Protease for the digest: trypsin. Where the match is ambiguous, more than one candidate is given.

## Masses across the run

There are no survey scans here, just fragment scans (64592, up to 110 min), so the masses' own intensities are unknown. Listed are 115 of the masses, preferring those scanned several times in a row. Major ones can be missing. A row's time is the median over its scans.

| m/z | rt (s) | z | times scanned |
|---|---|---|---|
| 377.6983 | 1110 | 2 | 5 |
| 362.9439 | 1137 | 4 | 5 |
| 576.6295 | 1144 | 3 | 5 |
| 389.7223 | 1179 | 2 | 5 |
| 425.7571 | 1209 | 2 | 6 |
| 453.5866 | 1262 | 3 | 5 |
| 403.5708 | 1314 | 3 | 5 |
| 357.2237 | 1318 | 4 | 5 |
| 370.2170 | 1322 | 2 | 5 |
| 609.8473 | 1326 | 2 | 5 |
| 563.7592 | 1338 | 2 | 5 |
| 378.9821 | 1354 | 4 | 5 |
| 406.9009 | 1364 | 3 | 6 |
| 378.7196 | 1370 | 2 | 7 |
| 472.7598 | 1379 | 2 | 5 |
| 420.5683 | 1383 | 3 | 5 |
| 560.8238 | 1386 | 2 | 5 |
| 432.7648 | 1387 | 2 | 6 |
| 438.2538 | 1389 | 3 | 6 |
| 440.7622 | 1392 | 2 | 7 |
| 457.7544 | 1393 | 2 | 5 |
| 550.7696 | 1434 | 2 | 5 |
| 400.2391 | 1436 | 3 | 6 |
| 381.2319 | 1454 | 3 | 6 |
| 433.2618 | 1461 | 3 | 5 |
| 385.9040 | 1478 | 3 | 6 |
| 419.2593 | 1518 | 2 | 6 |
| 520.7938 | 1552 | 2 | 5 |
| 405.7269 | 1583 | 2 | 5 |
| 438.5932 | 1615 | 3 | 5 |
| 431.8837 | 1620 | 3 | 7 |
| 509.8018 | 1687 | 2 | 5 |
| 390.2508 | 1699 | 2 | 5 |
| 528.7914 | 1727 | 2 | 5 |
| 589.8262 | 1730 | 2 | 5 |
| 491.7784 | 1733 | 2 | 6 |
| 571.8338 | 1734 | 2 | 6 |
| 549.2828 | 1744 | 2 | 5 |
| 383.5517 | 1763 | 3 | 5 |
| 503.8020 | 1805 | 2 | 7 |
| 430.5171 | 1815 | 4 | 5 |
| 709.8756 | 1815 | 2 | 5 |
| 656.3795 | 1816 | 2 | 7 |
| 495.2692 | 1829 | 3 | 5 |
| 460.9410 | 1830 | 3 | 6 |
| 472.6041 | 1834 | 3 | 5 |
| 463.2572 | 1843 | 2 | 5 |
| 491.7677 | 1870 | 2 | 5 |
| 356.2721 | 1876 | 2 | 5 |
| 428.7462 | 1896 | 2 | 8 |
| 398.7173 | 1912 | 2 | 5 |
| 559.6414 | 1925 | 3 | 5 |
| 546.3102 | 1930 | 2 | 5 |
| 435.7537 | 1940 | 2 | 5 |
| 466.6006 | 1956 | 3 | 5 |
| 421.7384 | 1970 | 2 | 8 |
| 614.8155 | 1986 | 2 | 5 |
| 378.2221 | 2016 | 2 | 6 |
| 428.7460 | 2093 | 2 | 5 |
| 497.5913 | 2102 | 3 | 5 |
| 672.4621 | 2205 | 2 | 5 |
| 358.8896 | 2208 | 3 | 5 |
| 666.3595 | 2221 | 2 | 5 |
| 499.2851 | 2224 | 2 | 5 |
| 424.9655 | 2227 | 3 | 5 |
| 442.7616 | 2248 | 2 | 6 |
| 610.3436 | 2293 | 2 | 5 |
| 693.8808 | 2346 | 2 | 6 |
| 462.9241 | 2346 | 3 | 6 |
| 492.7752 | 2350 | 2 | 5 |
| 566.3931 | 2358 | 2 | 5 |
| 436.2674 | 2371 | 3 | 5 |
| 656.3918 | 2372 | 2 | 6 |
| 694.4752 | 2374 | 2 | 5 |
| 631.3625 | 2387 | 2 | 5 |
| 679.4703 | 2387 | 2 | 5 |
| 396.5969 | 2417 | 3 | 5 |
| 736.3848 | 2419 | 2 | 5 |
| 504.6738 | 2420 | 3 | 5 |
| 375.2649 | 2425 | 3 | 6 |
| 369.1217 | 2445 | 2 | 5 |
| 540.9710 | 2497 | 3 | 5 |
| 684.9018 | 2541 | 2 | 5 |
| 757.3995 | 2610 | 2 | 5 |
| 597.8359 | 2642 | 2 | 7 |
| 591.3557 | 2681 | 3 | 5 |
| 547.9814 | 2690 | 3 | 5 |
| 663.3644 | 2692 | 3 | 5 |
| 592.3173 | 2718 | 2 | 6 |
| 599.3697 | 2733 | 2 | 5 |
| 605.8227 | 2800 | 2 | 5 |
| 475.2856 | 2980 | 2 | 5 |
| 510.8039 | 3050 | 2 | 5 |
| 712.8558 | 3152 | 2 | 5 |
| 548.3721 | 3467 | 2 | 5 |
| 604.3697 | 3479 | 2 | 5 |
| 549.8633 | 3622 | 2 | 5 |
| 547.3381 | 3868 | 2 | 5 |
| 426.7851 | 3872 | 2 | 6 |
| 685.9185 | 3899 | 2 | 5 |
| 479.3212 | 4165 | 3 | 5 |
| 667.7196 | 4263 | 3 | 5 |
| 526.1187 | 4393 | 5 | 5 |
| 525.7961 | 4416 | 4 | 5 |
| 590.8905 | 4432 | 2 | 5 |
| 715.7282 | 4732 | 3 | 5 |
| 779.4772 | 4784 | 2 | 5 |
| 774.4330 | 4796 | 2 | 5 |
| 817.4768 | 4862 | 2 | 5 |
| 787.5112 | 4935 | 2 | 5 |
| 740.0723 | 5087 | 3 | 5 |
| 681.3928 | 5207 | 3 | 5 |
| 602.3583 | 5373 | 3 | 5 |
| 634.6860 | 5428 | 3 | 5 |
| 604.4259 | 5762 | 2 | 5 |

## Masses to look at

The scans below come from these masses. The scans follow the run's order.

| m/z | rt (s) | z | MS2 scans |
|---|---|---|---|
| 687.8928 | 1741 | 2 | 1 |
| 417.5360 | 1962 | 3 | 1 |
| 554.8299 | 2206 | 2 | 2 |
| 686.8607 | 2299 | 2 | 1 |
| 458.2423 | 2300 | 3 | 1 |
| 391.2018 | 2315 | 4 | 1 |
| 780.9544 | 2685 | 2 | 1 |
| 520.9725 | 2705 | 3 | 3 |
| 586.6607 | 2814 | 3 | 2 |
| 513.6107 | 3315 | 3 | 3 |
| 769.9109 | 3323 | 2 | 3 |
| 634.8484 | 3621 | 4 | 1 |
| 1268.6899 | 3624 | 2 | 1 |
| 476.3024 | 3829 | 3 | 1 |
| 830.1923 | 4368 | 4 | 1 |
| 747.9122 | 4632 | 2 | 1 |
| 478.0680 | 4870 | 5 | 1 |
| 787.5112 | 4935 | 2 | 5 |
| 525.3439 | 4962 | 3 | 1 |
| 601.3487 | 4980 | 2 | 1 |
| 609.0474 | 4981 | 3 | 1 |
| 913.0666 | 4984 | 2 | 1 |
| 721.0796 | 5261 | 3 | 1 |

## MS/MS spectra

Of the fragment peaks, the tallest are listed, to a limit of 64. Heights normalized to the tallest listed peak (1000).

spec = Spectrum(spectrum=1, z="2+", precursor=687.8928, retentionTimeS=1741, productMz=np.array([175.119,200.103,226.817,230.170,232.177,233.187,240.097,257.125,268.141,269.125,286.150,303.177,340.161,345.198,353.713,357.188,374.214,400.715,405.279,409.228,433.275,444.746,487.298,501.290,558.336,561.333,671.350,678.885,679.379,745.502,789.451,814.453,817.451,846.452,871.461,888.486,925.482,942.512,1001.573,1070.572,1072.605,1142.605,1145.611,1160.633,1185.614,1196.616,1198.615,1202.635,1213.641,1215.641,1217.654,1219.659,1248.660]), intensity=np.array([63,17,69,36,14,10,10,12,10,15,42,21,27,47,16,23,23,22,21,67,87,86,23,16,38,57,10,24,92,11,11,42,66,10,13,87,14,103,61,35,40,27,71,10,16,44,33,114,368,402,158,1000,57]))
Ranking:
- [TMTpro]-QQQQALAQR (prob. 0.99)
Fragment annotation: y1 = 175.119, y2-17 = 286.150, y2 = 303.177, y3-17 = 357.188, y3 = 374.214, a1 = 405.279, b1 = 433.275, y4 = 487.298, y5 = 558.336, b2 = 561.333, precursor-18(2+) = 678.885, precursor-17(2+) = 679.379, a4 = 789.451, y7 = 814.453, b4 = 817.451, b5-17 = 871.461, b5 = 888.486, y8-17 = 925.482, y8 = 942.512, b6 = 1001.573, b7 = 1072.605

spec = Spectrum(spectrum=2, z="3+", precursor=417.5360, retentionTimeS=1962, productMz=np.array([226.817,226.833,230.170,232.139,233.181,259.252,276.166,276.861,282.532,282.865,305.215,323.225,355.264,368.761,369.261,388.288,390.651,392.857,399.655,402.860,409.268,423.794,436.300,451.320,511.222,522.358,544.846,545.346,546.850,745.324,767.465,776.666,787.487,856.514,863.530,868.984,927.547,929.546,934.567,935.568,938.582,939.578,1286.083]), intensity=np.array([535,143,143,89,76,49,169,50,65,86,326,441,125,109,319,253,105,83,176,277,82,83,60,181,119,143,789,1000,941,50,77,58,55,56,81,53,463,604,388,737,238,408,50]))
Ranking: unassigned

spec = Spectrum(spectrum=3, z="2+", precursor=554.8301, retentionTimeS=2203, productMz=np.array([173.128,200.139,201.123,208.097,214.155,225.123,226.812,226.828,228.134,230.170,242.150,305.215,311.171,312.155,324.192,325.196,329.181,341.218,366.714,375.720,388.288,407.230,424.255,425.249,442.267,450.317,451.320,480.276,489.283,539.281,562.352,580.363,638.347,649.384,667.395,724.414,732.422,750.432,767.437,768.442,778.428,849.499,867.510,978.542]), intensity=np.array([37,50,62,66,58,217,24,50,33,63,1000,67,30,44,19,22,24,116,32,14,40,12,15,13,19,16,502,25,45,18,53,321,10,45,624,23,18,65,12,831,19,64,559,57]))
Ranking:
- LQVTSEK[TMTpro] (prob. 0.99)
Fragment annotation: VT-28 internal = 173.128, QV-28 internal = 200.139, VT internal = 201.123, a2 = 214.155, b2-17 = 225.123, QV internal = 228.134, b2 = 242.150, cleaved tag = 305.215, QVT-18 internal = 311.171, b3-17 = 324.192, QVT internal = 329.181, b3 = 341.218, y4-18(2+) = 375.720, b4-18 = 424.255, y5-18(2+) = 425.249, b4 = 442.267, y1 = 451.320, y6-18(2+) = 489.283, y2-18 = 562.352, y2 = 580.363, y3-18 = 649.384, y3 = 667.395, y4-18 = 750.432, y4 = 768.442, y5-18 = 849.499, y5 = 867.510, y6-17 = 978.542

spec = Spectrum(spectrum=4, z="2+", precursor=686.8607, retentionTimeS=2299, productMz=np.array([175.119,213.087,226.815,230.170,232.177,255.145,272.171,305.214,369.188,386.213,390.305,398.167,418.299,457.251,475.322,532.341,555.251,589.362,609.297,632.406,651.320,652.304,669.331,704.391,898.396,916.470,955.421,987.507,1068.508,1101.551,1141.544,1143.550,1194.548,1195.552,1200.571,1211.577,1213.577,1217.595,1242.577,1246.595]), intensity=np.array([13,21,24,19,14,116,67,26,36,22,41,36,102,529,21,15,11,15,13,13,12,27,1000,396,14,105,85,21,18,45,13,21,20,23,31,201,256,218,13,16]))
Ranking:
- [TMTpro]-LGGGDPDANPR (prob. 0.99)
Fragment annotation: y1 = 175.119, DP internal = 213.087, y2-17 = 255.145, y2 = 272.171, cleaved tag = 305.214, y3-17 = 369.188, y3 = 386.213, a1 = 390.305, PDAN internal = 398.167, b1 = 418.299, y4 = 457.251, b2 = 475.322, b3 = 532.341, y5-17 = 555.251, b4 = 589.362, y6-18 = 651.320, y6-17 = 652.304, y6 = 669.331, b5 = 704.391, y9 = 898.396, b7 = 916.470, y10 = 955.421, b8 = 987.507, b9 = 1101.551

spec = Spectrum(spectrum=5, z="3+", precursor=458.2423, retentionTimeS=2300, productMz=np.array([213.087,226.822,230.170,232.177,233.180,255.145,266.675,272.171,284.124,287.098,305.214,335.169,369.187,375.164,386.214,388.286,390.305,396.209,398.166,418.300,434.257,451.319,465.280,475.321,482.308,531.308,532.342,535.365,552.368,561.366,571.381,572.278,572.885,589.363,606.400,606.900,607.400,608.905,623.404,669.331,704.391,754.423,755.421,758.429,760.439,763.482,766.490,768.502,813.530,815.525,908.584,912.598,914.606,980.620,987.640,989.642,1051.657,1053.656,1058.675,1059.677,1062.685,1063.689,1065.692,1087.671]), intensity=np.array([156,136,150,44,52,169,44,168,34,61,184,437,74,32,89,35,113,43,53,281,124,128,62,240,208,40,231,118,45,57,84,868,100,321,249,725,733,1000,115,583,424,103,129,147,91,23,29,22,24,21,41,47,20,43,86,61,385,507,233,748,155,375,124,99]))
Same neutral mass as scan 4, in a different charge state and at about the same time. Shared peaks include scan 4's b1, b2, b3, b4, b5, y2, y3 and y6.
Ranking:
- [TMTpro]-LGGGDPDANPR (prob. 0.99)
Fragment annotation: y2-17 = 255.145, y2 = 272.171, PDA internal = 284.124, GGGD internal = 287.098, cleaved tag = 305.214, y6(2+) = 335.169, y3-17 = 369.187, y3 = 386.214, a1 = 390.305, PDAN internal = 398.166, b1 = 418.300, b2 = 475.321, b3 = 532.342, a4 = 561.366, y5 = 572.278, b4 = 589.363, y6 = 669.331, b5 = 704.391

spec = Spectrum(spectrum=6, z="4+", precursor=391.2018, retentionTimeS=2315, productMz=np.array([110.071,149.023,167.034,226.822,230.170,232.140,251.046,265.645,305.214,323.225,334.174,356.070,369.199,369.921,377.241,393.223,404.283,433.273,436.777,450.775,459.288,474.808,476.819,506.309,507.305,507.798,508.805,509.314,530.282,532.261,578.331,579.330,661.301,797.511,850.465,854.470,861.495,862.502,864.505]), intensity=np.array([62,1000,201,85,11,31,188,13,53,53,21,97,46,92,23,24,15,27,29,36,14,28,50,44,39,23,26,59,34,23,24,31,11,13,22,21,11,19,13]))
Ranking:
- [TMTpro]-QAEFDHHAFR (prob. 0.90)
Fragment annotation: immonium H = 110.071, y4(2+) = 265.645, cleaved tag = 305.214, y5(2+) = 334.174, y3 = 393.223, b1 = 433.273, y4 = 530.282

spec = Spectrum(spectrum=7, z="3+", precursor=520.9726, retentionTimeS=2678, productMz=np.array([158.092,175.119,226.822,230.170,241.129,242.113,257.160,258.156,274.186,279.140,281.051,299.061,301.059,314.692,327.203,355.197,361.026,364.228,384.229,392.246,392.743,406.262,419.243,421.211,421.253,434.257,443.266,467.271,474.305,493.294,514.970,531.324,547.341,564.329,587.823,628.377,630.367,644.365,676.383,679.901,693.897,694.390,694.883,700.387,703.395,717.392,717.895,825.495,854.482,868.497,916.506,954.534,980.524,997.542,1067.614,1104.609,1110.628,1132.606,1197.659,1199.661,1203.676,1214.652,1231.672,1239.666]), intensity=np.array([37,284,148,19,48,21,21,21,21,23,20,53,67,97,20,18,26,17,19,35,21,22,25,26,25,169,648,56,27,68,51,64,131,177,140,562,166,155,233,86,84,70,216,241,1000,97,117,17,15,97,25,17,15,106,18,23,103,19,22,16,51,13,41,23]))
Ranking:
- [TMTpro]-EIETRPGSIVR (prob. 0.99)
Fragment annotation: y1-17 = 158.092, y1 = 175.119, PGS internal = 242.113, y2-17 = 257.160, TR internal = 258.156, y2 = 274.186, y6(2+) = 314.692, PGSI internal = 355.197, y7-17(2+) = 384.229, y7(2+) = 392.743, a1 = 406.262, b1 = 434.257, y8(2+) = 443.266, b5(2+) = 467.271, y4 = 474.305, precursor-18(3+) = 514.970, y5 = 531.324, b2 = 547.341, y10(2+) = 564.329, b8(2+) = 587.823, y6 = 628.377, b9(2+) = 644.365, b3 = 676.383, b10(2+) = 693.897, y8-17 = 868.497, b5-17 = 916.506, y9-17 = 997.542, y10-17 = 1110.628

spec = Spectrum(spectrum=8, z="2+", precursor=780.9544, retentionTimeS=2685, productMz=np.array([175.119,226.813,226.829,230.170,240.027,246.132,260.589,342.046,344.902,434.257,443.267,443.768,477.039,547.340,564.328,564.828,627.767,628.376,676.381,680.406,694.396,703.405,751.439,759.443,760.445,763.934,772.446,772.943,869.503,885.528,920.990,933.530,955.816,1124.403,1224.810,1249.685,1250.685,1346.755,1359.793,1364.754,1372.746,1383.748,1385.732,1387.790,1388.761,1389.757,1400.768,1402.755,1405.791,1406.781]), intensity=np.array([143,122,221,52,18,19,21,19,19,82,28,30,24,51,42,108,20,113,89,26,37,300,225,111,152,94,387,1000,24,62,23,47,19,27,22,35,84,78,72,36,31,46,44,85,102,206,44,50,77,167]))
Same neutral mass as scan 7, in a different charge state and at about the same time. Recurring here: scan 7's b1, b2, b3, y1, y6, y8(2+) and y10(2+).
Ranking:
- [TMTpro]-EIETRPGSIVR (prob. 0.98)
Fragment annotation: y1 = 175.119, b1 = 434.257, y8(2+) = 443.267, y8(2+) 13C = 443.768, b2 = 547.340, y10(2+) = 564.328, y6 = 628.376, b3 = 676.381, precursor-17(2+) = 772.446, y8 = 885.528, b5 = 933.530

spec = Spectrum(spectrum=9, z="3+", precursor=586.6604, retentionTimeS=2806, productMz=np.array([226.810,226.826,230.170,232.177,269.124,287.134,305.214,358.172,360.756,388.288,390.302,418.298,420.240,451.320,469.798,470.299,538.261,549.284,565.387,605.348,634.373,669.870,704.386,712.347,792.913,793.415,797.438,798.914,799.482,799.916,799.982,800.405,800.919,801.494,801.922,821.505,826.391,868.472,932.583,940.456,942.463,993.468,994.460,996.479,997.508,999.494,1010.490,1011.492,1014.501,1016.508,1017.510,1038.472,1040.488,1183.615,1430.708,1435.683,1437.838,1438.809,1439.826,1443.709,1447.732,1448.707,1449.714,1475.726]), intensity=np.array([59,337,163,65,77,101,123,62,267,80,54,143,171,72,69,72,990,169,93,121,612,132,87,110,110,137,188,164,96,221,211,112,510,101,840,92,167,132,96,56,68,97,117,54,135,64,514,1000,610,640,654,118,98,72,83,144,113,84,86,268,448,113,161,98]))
Ranking:
- [TMTpro]-DEYNPDK[TMTpro]LR (prob. 0.90)
Fragment annotation: cleaved tag = 305.214, y3(2+) = 360.756, b1 = 420.240, b2 = 549.284, y7(2+) = 605.348, y8(2+) = 669.870, b3 = 712.347, b4 = 826.391, y5 = 932.583, b6 = 1038.472
Apparently also in the isolation window: [TMTpro]-ITDYAER (2+), giving y4 = 538.261, b3 = 634.373, b4 = 797.438, b5 = 868.472

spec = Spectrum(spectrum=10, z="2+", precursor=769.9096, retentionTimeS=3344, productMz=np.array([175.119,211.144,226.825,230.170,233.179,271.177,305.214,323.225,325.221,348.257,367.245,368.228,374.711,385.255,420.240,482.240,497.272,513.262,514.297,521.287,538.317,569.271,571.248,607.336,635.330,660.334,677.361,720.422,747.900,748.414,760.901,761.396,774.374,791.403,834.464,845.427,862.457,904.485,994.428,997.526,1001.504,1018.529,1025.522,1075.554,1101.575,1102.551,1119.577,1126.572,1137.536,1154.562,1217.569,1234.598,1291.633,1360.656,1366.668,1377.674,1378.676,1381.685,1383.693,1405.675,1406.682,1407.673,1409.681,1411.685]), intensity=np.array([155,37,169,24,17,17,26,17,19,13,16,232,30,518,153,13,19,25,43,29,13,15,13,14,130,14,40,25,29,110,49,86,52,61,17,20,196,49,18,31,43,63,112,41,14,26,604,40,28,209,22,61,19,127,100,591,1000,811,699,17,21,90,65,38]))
Ranking:
- [TMTpro]-DTNLNYEPLR (prob. 0.99)
Fragment annotation: y1 = 175.119, PL internal = 211.144, y2-17 = 271.177, cleaved tag = 305.214, y3-18 = 367.245, y3-17 = 368.228, y3 = 385.255, b1 = 420.240, y4-17 = 497.272, y4 = 514.297, b2 = 521.287, a3 = 607.336, b3 = 635.330, y5-17 = 660.334, y5 = 677.361, a4 = 720.422, b4 = 748.414, precursor-18(2+) = 760.901, precursor-17(2+) = 761.396, y6-17 = 774.374, y6 = 791.403, a5 = 834.464, b5-17 = 845.427, b5 = 862.457, y7 = 904.485, a6 = 997.526, y8-17 = 1001.504, y8 = 1018.529, b6 = 1025.522, y9-18 = 1101.575, y9-17 = 1102.551, y9 = 1119.577, a7 = 1126.572, b7-17 = 1137.536, b7 = 1154.562, b8-17 = 1234.598

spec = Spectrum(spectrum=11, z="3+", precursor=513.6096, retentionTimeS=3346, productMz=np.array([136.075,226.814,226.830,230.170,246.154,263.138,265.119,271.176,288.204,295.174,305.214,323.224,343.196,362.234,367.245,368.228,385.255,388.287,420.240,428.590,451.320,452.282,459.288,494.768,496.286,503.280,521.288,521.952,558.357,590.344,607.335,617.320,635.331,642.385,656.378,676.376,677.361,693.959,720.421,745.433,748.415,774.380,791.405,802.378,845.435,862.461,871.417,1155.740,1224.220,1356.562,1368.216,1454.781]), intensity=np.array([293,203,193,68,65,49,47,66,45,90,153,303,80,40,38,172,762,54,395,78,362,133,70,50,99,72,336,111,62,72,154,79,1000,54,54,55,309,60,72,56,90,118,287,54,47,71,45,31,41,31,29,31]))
Same neutral mass as scan 10, at another charge and at about the same time. Shared peaks include that scan's b1, b2, b3, b4, b5, y3, y5 and y6.
Ranking:
- [TMTpro]-DTNLNYEPLR (prob. 0.99)
Fragment annotation: immonium Y = 136.075, y2-17 = 271.176, y2 = 288.204, cleaved tag = 305.214, y3-18 = 367.245, y3-17 = 368.228, y3 = 385.255, b1 = 420.240, y4-18 = 496.286, b2-18 = 503.280, b2 = 521.288, a3 = 607.335, b3-18 = 617.320, b3 = 635.331, y5 = 677.361, a4 = 720.421, b4 = 748.415, y6-17 = 774.380, y6 = 791.405, b5-17 = 845.435, b5 = 862.461

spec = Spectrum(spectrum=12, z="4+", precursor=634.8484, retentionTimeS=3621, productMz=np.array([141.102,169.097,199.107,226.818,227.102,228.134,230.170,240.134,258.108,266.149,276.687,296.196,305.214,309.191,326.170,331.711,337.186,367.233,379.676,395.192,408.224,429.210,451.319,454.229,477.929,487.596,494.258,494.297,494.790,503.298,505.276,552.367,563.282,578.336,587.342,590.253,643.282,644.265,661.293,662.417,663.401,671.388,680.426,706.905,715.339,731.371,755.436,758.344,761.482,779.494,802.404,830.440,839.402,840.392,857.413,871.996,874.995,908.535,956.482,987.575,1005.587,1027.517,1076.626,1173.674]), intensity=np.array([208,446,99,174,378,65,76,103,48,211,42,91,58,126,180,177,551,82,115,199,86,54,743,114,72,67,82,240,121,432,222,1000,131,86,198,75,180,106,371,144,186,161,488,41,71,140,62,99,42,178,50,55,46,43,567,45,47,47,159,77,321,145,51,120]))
Ranking:
- FGQGEAAPVVAPAPAPAPEVQTK[TMTpro] (prob. 0.99)
Fragment annotation: AP-28 internal = 141.102, AP internal = 169.097, PE-28 internal = 199.107, PE internal = 227.102, VQ internal = 228.134, AAP internal = 240.134, GEA internal = 258.108, PAP internal = 266.149, y2(2+) = 276.687, PVV internal = 296.196, cleaved tag = 305.214, PEV internal = 326.170, y3-18(2+) = 331.711, APAP internal = 337.186, APVV internal = 367.233, PAPE internal = 395.192, y1 = 451.319, PEVQ internal = 454.229, PAPEV internal = 494.258, y6-18(2+) = 494.297, y6(2+) = 503.298, PAPAPA internal = 505.276, y2 = 552.367, PAPAPE internal = 563.282, y8-18(2+) = 578.336, y8(2+) = 587.342, b6 = 590.253, b7-18 = 643.282, b7-17 = 644.265, b7 = 661.293, y3-18 = 662.417, y3-17 = 663.401, y10(2+) = 671.388, y3 = 680.426, y11(2+) = 706.905, y12(2+) = 755.436, b8 = 758.344, y4-18 = 761.482, y4 = 779.494, b9-18 = 839.402, b9-17 = 840.392, b9 = 857.413, y5 = 908.535, b10 = 956.482, y6-18 = 987.575, y6 = 1005.587, b11 = 1027.517, y7 = 1076.626, y8 = 1173.674

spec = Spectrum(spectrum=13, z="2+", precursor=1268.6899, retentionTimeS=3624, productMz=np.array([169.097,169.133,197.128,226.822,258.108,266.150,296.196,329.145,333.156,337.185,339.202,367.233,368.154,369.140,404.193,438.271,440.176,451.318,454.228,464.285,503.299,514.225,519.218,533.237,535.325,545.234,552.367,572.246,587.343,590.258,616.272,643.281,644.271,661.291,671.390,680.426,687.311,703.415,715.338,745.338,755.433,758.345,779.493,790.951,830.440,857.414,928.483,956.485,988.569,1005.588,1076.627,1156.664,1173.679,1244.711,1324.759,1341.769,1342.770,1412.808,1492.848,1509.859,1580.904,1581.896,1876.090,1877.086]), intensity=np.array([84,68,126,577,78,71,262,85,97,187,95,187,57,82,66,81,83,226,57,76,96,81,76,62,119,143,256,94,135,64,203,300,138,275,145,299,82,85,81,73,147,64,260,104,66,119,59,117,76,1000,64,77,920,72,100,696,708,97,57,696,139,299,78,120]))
Same neutral mass as scan 12, in a different charge state and at about the same time. Recurring here: scan 12's y1, y2, y3, y4, y6, y7, y8 and y12(2+).
Ranking:
- FGQGEAAPVVAPAPAPAPEVQTK[TMTpro] (prob. 0.99)
Fragment annotation: AP internal = 169.097, PV-28 internal = 169.133, PV internal = 197.128, GEA internal = 258.108, PAP internal = 266.150, PVV internal = 296.196, GEAA internal = 329.145, b3 = 333.156, APAP internal = 337.185, AAPV internal = 339.202, APVV internal = 367.233, y1 = 451.318, PEVQ internal = 454.228, PVVAP internal = 464.285, b5 = 519.218, PVVAPA internal = 535.325, y2 = 552.367, b6-18 = 572.246, b6 = 590.258, b7-18 = 643.281, b7-17 = 644.271, b7 = 661.291, y3 = 680.426, y12(2+) = 755.433, b8 = 758.345, y4 = 779.493, y13(2+) = 790.951, b9 = 857.414, a10 = 928.483, b10 = 956.485, y6-17 = 988.569, y6 = 1005.588, y7 = 1076.627, y8 = 1173.679, y9 = 1244.711, y10 = 1341.769, y10 13C = 1342.770, y11 = 1412.808, y12 = 1509.859, y13 = 1580.904, y16 = 1876.090, y16 13C = 1877.086

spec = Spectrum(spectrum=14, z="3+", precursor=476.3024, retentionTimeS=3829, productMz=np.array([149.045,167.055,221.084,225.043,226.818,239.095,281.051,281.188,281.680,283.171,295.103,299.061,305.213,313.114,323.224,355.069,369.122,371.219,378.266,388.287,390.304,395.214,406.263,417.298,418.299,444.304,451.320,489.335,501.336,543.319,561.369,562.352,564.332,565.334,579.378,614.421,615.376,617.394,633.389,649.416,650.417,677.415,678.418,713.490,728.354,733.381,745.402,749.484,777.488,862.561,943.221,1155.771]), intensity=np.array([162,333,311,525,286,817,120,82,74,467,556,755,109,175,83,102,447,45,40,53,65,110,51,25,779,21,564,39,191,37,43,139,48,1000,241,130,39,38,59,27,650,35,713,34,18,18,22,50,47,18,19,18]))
Ranking:
- [TMTpro]-IM[Oxidation]LVAQK[TMTpro] (prob. 0.99)
Fragment annotation: y2-17(2+) = 281.680, cleaved tag = 305.213, a1 = 390.304, b1 = 418.299, y1 = 451.320, b2-64 = 501.336, y2-18 = 561.369, y2-17 = 562.352, b2 = 565.334, y2 = 579.378, b3-64 = 614.421, y3-17 = 633.389, y3 = 650.417, b3 = 678.418, b4-64 = 713.490, y4 = 749.484, b4 = 777.488, y5 = 862.561

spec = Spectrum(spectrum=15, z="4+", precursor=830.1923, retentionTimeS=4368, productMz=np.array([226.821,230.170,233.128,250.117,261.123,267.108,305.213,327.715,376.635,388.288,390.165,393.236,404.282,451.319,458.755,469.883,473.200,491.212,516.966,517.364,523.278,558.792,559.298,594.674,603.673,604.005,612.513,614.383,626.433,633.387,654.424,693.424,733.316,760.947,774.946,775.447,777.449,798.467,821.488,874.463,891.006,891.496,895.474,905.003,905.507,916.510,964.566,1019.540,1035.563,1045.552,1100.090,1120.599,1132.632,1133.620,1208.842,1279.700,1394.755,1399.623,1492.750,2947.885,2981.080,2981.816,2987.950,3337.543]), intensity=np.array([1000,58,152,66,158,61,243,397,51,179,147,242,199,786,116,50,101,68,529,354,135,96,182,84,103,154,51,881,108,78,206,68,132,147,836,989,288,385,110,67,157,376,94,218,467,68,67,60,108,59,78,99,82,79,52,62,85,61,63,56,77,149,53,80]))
Ranking:
- [TMTpro]-VLHMMEAK[TMTpro]PYPYETQNYYK[TMTpro] (prob. 0.99)
Fragment annotation: PY-28 internal = 233.128, PY internal = 261.123, cleaved tag = 305.213, b3(2+) = 327.715, PYE internal = 390.165, b4(2+) = 393.236, b1 = 404.282, y1 = 451.319, b5(2+) = 458.755, ETQN internal = 473.200, PYET internal = 491.212, b8(3+) = 516.966, b2 = 517.364, b6(2+) = 523.278, b7(2+) = 558.792, b10(3+) = 603.673, b10(3+) 13C = 604.005, y2 = 614.383, a3 = 626.433, EAK[TMTpro] internal = 633.387, b3 = 654.424, K[TMTpro]PY internal = 693.424, PYETQN internal = 733.316, b8(2+) = 774.946, b8(2+) 13C = 775.447, y3 = 777.449, y4-17 = 874.463, y4 = 891.496, b10(2+) = 905.003, b10(2+) 13C = 905.507, b5 = 916.510, y5 = 1019.540, b6 = 1045.552, y6 = 1120.599

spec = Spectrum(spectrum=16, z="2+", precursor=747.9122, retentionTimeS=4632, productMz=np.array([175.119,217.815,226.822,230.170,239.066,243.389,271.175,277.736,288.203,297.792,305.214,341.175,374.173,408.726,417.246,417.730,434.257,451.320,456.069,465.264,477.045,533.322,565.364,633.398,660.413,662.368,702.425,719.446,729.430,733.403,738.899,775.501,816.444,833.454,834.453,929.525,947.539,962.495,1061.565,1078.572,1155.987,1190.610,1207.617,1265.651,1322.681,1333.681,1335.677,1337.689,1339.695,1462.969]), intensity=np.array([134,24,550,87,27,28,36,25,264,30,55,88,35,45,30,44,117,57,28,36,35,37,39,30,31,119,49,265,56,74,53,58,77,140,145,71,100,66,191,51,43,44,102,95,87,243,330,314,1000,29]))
Ranking:
- [TMTpro]-EVEATLMELR (prob. 0.99)
Fragment annotation: y1 = 175.119, y2-17 = 271.175, y2 = 288.203, cleaved tag = 305.214, LME internal = 374.173, y3 = 417.246, b1 = 434.257, b2 = 533.322, b3 = 662.368, b4 = 733.403, precursor-18(2+) = 738.899, b5-18 = 816.444, y7 = 833.454, b5 = 834.453, b6-18 = 929.525, b6 = 947.539, y8 = 962.495, y9 = 1061.565, b7 = 1078.572, b8 = 1207.617

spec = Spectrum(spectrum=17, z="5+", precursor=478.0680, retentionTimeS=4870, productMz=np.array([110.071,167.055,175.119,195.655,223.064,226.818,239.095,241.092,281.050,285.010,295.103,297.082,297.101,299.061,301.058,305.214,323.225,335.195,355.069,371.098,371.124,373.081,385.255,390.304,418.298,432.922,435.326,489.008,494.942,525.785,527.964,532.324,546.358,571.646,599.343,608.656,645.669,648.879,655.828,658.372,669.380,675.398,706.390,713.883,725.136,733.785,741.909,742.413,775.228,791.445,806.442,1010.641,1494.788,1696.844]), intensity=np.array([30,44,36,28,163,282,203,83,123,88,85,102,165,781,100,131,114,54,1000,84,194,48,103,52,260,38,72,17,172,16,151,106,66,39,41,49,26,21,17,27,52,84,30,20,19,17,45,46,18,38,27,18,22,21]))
Ranking: none found

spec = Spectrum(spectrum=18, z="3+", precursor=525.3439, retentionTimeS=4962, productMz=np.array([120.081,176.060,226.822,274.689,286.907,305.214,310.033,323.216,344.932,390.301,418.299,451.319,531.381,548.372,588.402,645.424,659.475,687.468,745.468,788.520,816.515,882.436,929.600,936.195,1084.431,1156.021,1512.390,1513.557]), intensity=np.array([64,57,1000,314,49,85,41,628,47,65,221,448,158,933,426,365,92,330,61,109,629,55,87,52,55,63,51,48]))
Ranking:
- [TMTpro]-LLGVEIPPK[TMTpro] (prob. 0.99)
Fragment annotation: y2(2+) = 274.689, cleaved tag = 305.214, y3(2+) = 323.216, a1 = 390.301, b1 = 418.299, y1 = 451.319, b2 = 531.381, y2 = 548.372, b3 = 588.402, y3 = 645.424, a4 = 659.475, b4 = 687.468, a5 = 788.520, b5 = 816.515, b6 = 929.600

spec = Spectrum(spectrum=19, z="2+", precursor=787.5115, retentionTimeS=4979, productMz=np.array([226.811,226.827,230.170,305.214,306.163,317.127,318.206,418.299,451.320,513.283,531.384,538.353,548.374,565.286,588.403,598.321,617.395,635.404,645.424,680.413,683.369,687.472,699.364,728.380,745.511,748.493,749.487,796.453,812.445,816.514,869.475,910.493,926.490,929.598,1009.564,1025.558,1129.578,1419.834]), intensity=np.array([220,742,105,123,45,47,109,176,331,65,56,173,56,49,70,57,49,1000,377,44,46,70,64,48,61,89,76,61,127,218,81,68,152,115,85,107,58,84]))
The same neutral mass as scan 18, in a different charge state and at about the same time. The peaks in common include that scan's b2, b3, b4, b5, b6, y1, y2 and y3.
Ranking:
- [TMTpro]-LLGVEIPPK[TMTpro] (prob. 0.99)
Fragment annotation: cleaved tag = 305.214, b1 = 418.299, y1 = 451.320, b2 = 531.384, y2 = 548.374, b3 = 588.403, y3 = 645.424, b4 = 687.472, b5 = 816.514, b6 = 929.598

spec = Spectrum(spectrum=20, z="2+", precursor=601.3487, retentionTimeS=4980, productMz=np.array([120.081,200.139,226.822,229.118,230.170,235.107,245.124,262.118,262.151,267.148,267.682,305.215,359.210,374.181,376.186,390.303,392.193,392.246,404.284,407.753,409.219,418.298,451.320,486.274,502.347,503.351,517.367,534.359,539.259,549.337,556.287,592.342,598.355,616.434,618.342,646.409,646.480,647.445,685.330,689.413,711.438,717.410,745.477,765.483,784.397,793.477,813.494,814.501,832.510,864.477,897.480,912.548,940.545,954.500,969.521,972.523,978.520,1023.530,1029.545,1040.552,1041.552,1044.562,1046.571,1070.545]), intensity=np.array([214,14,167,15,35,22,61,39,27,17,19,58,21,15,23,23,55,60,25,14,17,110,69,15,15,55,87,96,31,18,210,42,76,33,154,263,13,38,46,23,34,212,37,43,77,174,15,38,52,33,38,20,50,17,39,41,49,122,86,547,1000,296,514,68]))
Ranking:
- [TMTpro]-LVEFFSR (prob. 0.99)
Fragment annotation: immonium F = 120.081, y2-17 = 245.124, y2 = 262.151, cleaved tag = 305.215, VEF internal = 376.186, a1 = 390.303, y3-17 = 392.193, y3 = 409.219, b1 = 418.298, b2 = 517.367, y4-17 = 539.259, y4 = 556.287, precursor-18(2+) = 592.342, b3 = 646.409, y5 = 685.330, a4 = 765.483, y6 = 784.397, b4 = 793.477, a5 = 912.548, b5 = 940.545
Apparently also in the isolation window: [TMTpro]-SPEVFNLIM[Oxidation]K[TMTpro] (3+), giving y1 = 451.320, y2 = 598.355, b3 = 618.342, y3 = 711.438, b4 = 717.410, b5 = 864.477, b6 = 978.520

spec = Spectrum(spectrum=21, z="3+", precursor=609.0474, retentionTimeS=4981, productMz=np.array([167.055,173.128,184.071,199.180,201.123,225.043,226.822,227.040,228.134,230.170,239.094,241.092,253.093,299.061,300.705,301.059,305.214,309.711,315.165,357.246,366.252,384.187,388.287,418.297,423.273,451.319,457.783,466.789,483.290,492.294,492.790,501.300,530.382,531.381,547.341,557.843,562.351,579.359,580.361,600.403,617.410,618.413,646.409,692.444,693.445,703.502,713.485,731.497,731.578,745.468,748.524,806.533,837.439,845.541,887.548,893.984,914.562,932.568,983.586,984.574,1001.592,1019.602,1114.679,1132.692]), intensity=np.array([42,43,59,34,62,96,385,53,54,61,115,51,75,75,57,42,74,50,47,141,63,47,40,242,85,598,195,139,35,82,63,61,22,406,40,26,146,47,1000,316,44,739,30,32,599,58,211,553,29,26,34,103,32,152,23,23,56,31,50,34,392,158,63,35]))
Ranking:
- [TMTpro]-LISINSSLIEK[TMTpro] (prob. 0.99)
Fragment annotation: IS-28 internal = 173.128, IS internal = 201.123, IN internal = 228.134, cleaved tag = 305.214, SIN internal = 315.165, b1 = 418.297, y1 = 451.319, b2 = 531.381, y2-18 = 562.351, y2 = 580.361, b3-18 = 600.403, b3 = 618.413, y3 = 693.445, a4 = 703.502, b4-18 = 713.485, b4 = 731.497, y4 = 806.533, b5 = 845.541, b6-18 = 914.562, b6 = 932.568, b7-18 = 1001.592, b7 = 1019.602, b8-18 = 1114.679, b8 = 1132.692

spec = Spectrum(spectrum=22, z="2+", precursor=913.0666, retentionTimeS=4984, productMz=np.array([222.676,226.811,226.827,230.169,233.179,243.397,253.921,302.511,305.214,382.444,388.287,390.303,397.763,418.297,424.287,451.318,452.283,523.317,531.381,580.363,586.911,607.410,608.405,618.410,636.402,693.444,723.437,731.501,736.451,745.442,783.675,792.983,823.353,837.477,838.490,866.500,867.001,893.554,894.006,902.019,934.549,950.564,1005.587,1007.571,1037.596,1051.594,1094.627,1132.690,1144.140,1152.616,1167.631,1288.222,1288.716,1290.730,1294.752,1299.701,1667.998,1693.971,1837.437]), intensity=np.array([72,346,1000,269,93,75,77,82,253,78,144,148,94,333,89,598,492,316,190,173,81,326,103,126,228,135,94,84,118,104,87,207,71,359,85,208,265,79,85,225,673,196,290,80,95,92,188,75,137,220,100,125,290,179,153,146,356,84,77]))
The same neutral mass as scan 21, at another charge and at about the same time. Shared peaks include that scan's b1, b2, b3, b4, b8, y1, y2 and y3.
Ranking:
- [TMTpro]-LISINSSLIEK[TMTpro] (prob. 0.99)
Fragment annotation: cleaved tag = 305.214, a1 = 390.303, b1 = 418.297, y1 = 451.318, b2 = 531.381, y2 = 580.363, b3 = 618.410, y3 = 693.444, b4 = 731.501, y5 = 893.554, y7 = 1094.627, b8 = 1132.690, y9 = 1294.752

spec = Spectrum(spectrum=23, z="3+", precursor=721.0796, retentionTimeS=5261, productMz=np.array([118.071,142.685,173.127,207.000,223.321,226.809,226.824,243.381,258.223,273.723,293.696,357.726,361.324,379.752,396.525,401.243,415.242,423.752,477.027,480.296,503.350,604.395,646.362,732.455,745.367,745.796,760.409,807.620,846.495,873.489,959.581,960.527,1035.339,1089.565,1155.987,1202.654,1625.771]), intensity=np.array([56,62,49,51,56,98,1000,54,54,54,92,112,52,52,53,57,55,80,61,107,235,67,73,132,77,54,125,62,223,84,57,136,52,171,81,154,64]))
Ranking:
- [TMTpro]-VVTQNLLESLNPQFVR (prob. 0.99)
Fragment annotation: b2 = 503.350, b3 = 604.395, y5 = 646.362, b4 = 732.455, y6 = 760.409, b5 = 846.495, y7 = 873.489, b6 = 959.581, y8 = 960.527, y9 = 1089.565, y10 = 1202.654

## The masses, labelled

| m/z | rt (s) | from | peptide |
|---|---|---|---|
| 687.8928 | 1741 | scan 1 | [TMTpro]-QQQQALAQR |
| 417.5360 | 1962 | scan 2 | unassigned |
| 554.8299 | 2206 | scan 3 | LQVTSEK[TMTpro] |
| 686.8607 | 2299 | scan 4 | [TMTpro]-LGGGDPDANPR |
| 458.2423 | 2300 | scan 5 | [TMTpro]-LGGGDPDANPR |
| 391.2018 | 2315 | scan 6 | [TMTpro]-QAEFDHHAFR |
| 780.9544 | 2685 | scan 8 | [TMTpro]-EIETRPGSIVR |
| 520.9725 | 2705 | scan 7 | [TMTpro]-EIETRPGSIVR |
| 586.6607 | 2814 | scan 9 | [TMTpro]-DEYNPDK[TMTpro]LR |
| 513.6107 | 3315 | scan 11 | [TMTpro]-DTNLNYEPLR |
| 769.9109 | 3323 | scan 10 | [TMTpro]-DTNLNYEPLR |
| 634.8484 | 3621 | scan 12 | FGQGEAAPVVAPAPAPAPEVQTK[TMTpro] |
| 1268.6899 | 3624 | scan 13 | FGQGEAAPVVAPAPAPAPEVQTK[TMTpro] |
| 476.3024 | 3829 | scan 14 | [TMTpro]-IM[Oxidation]LVAQK[TMTpro] |
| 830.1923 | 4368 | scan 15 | [TMTpro]-VLHMMEAK[TMTpro]PYPYETQNYYK[TMTpro] |
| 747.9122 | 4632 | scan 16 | [TMTpro]-EVEATLMELR |
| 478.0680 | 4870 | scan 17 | unassigned |
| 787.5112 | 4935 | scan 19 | [TMTpro]-LLGVEIPPK[TMTpro] |
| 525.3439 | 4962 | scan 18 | [TMTpro]-LLGVEIPPK[TMTpro] |
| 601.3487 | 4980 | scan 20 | [TMTpro]-LVEFFSR |
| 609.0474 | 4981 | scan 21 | [TMTpro]-LISINSSLIEK[TMTpro] |
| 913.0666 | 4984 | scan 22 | [TMTpro]-LISINSSLIEK[TMTpro] |
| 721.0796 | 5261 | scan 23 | [TMTpro]-VVTQNLLESLNPQFVR |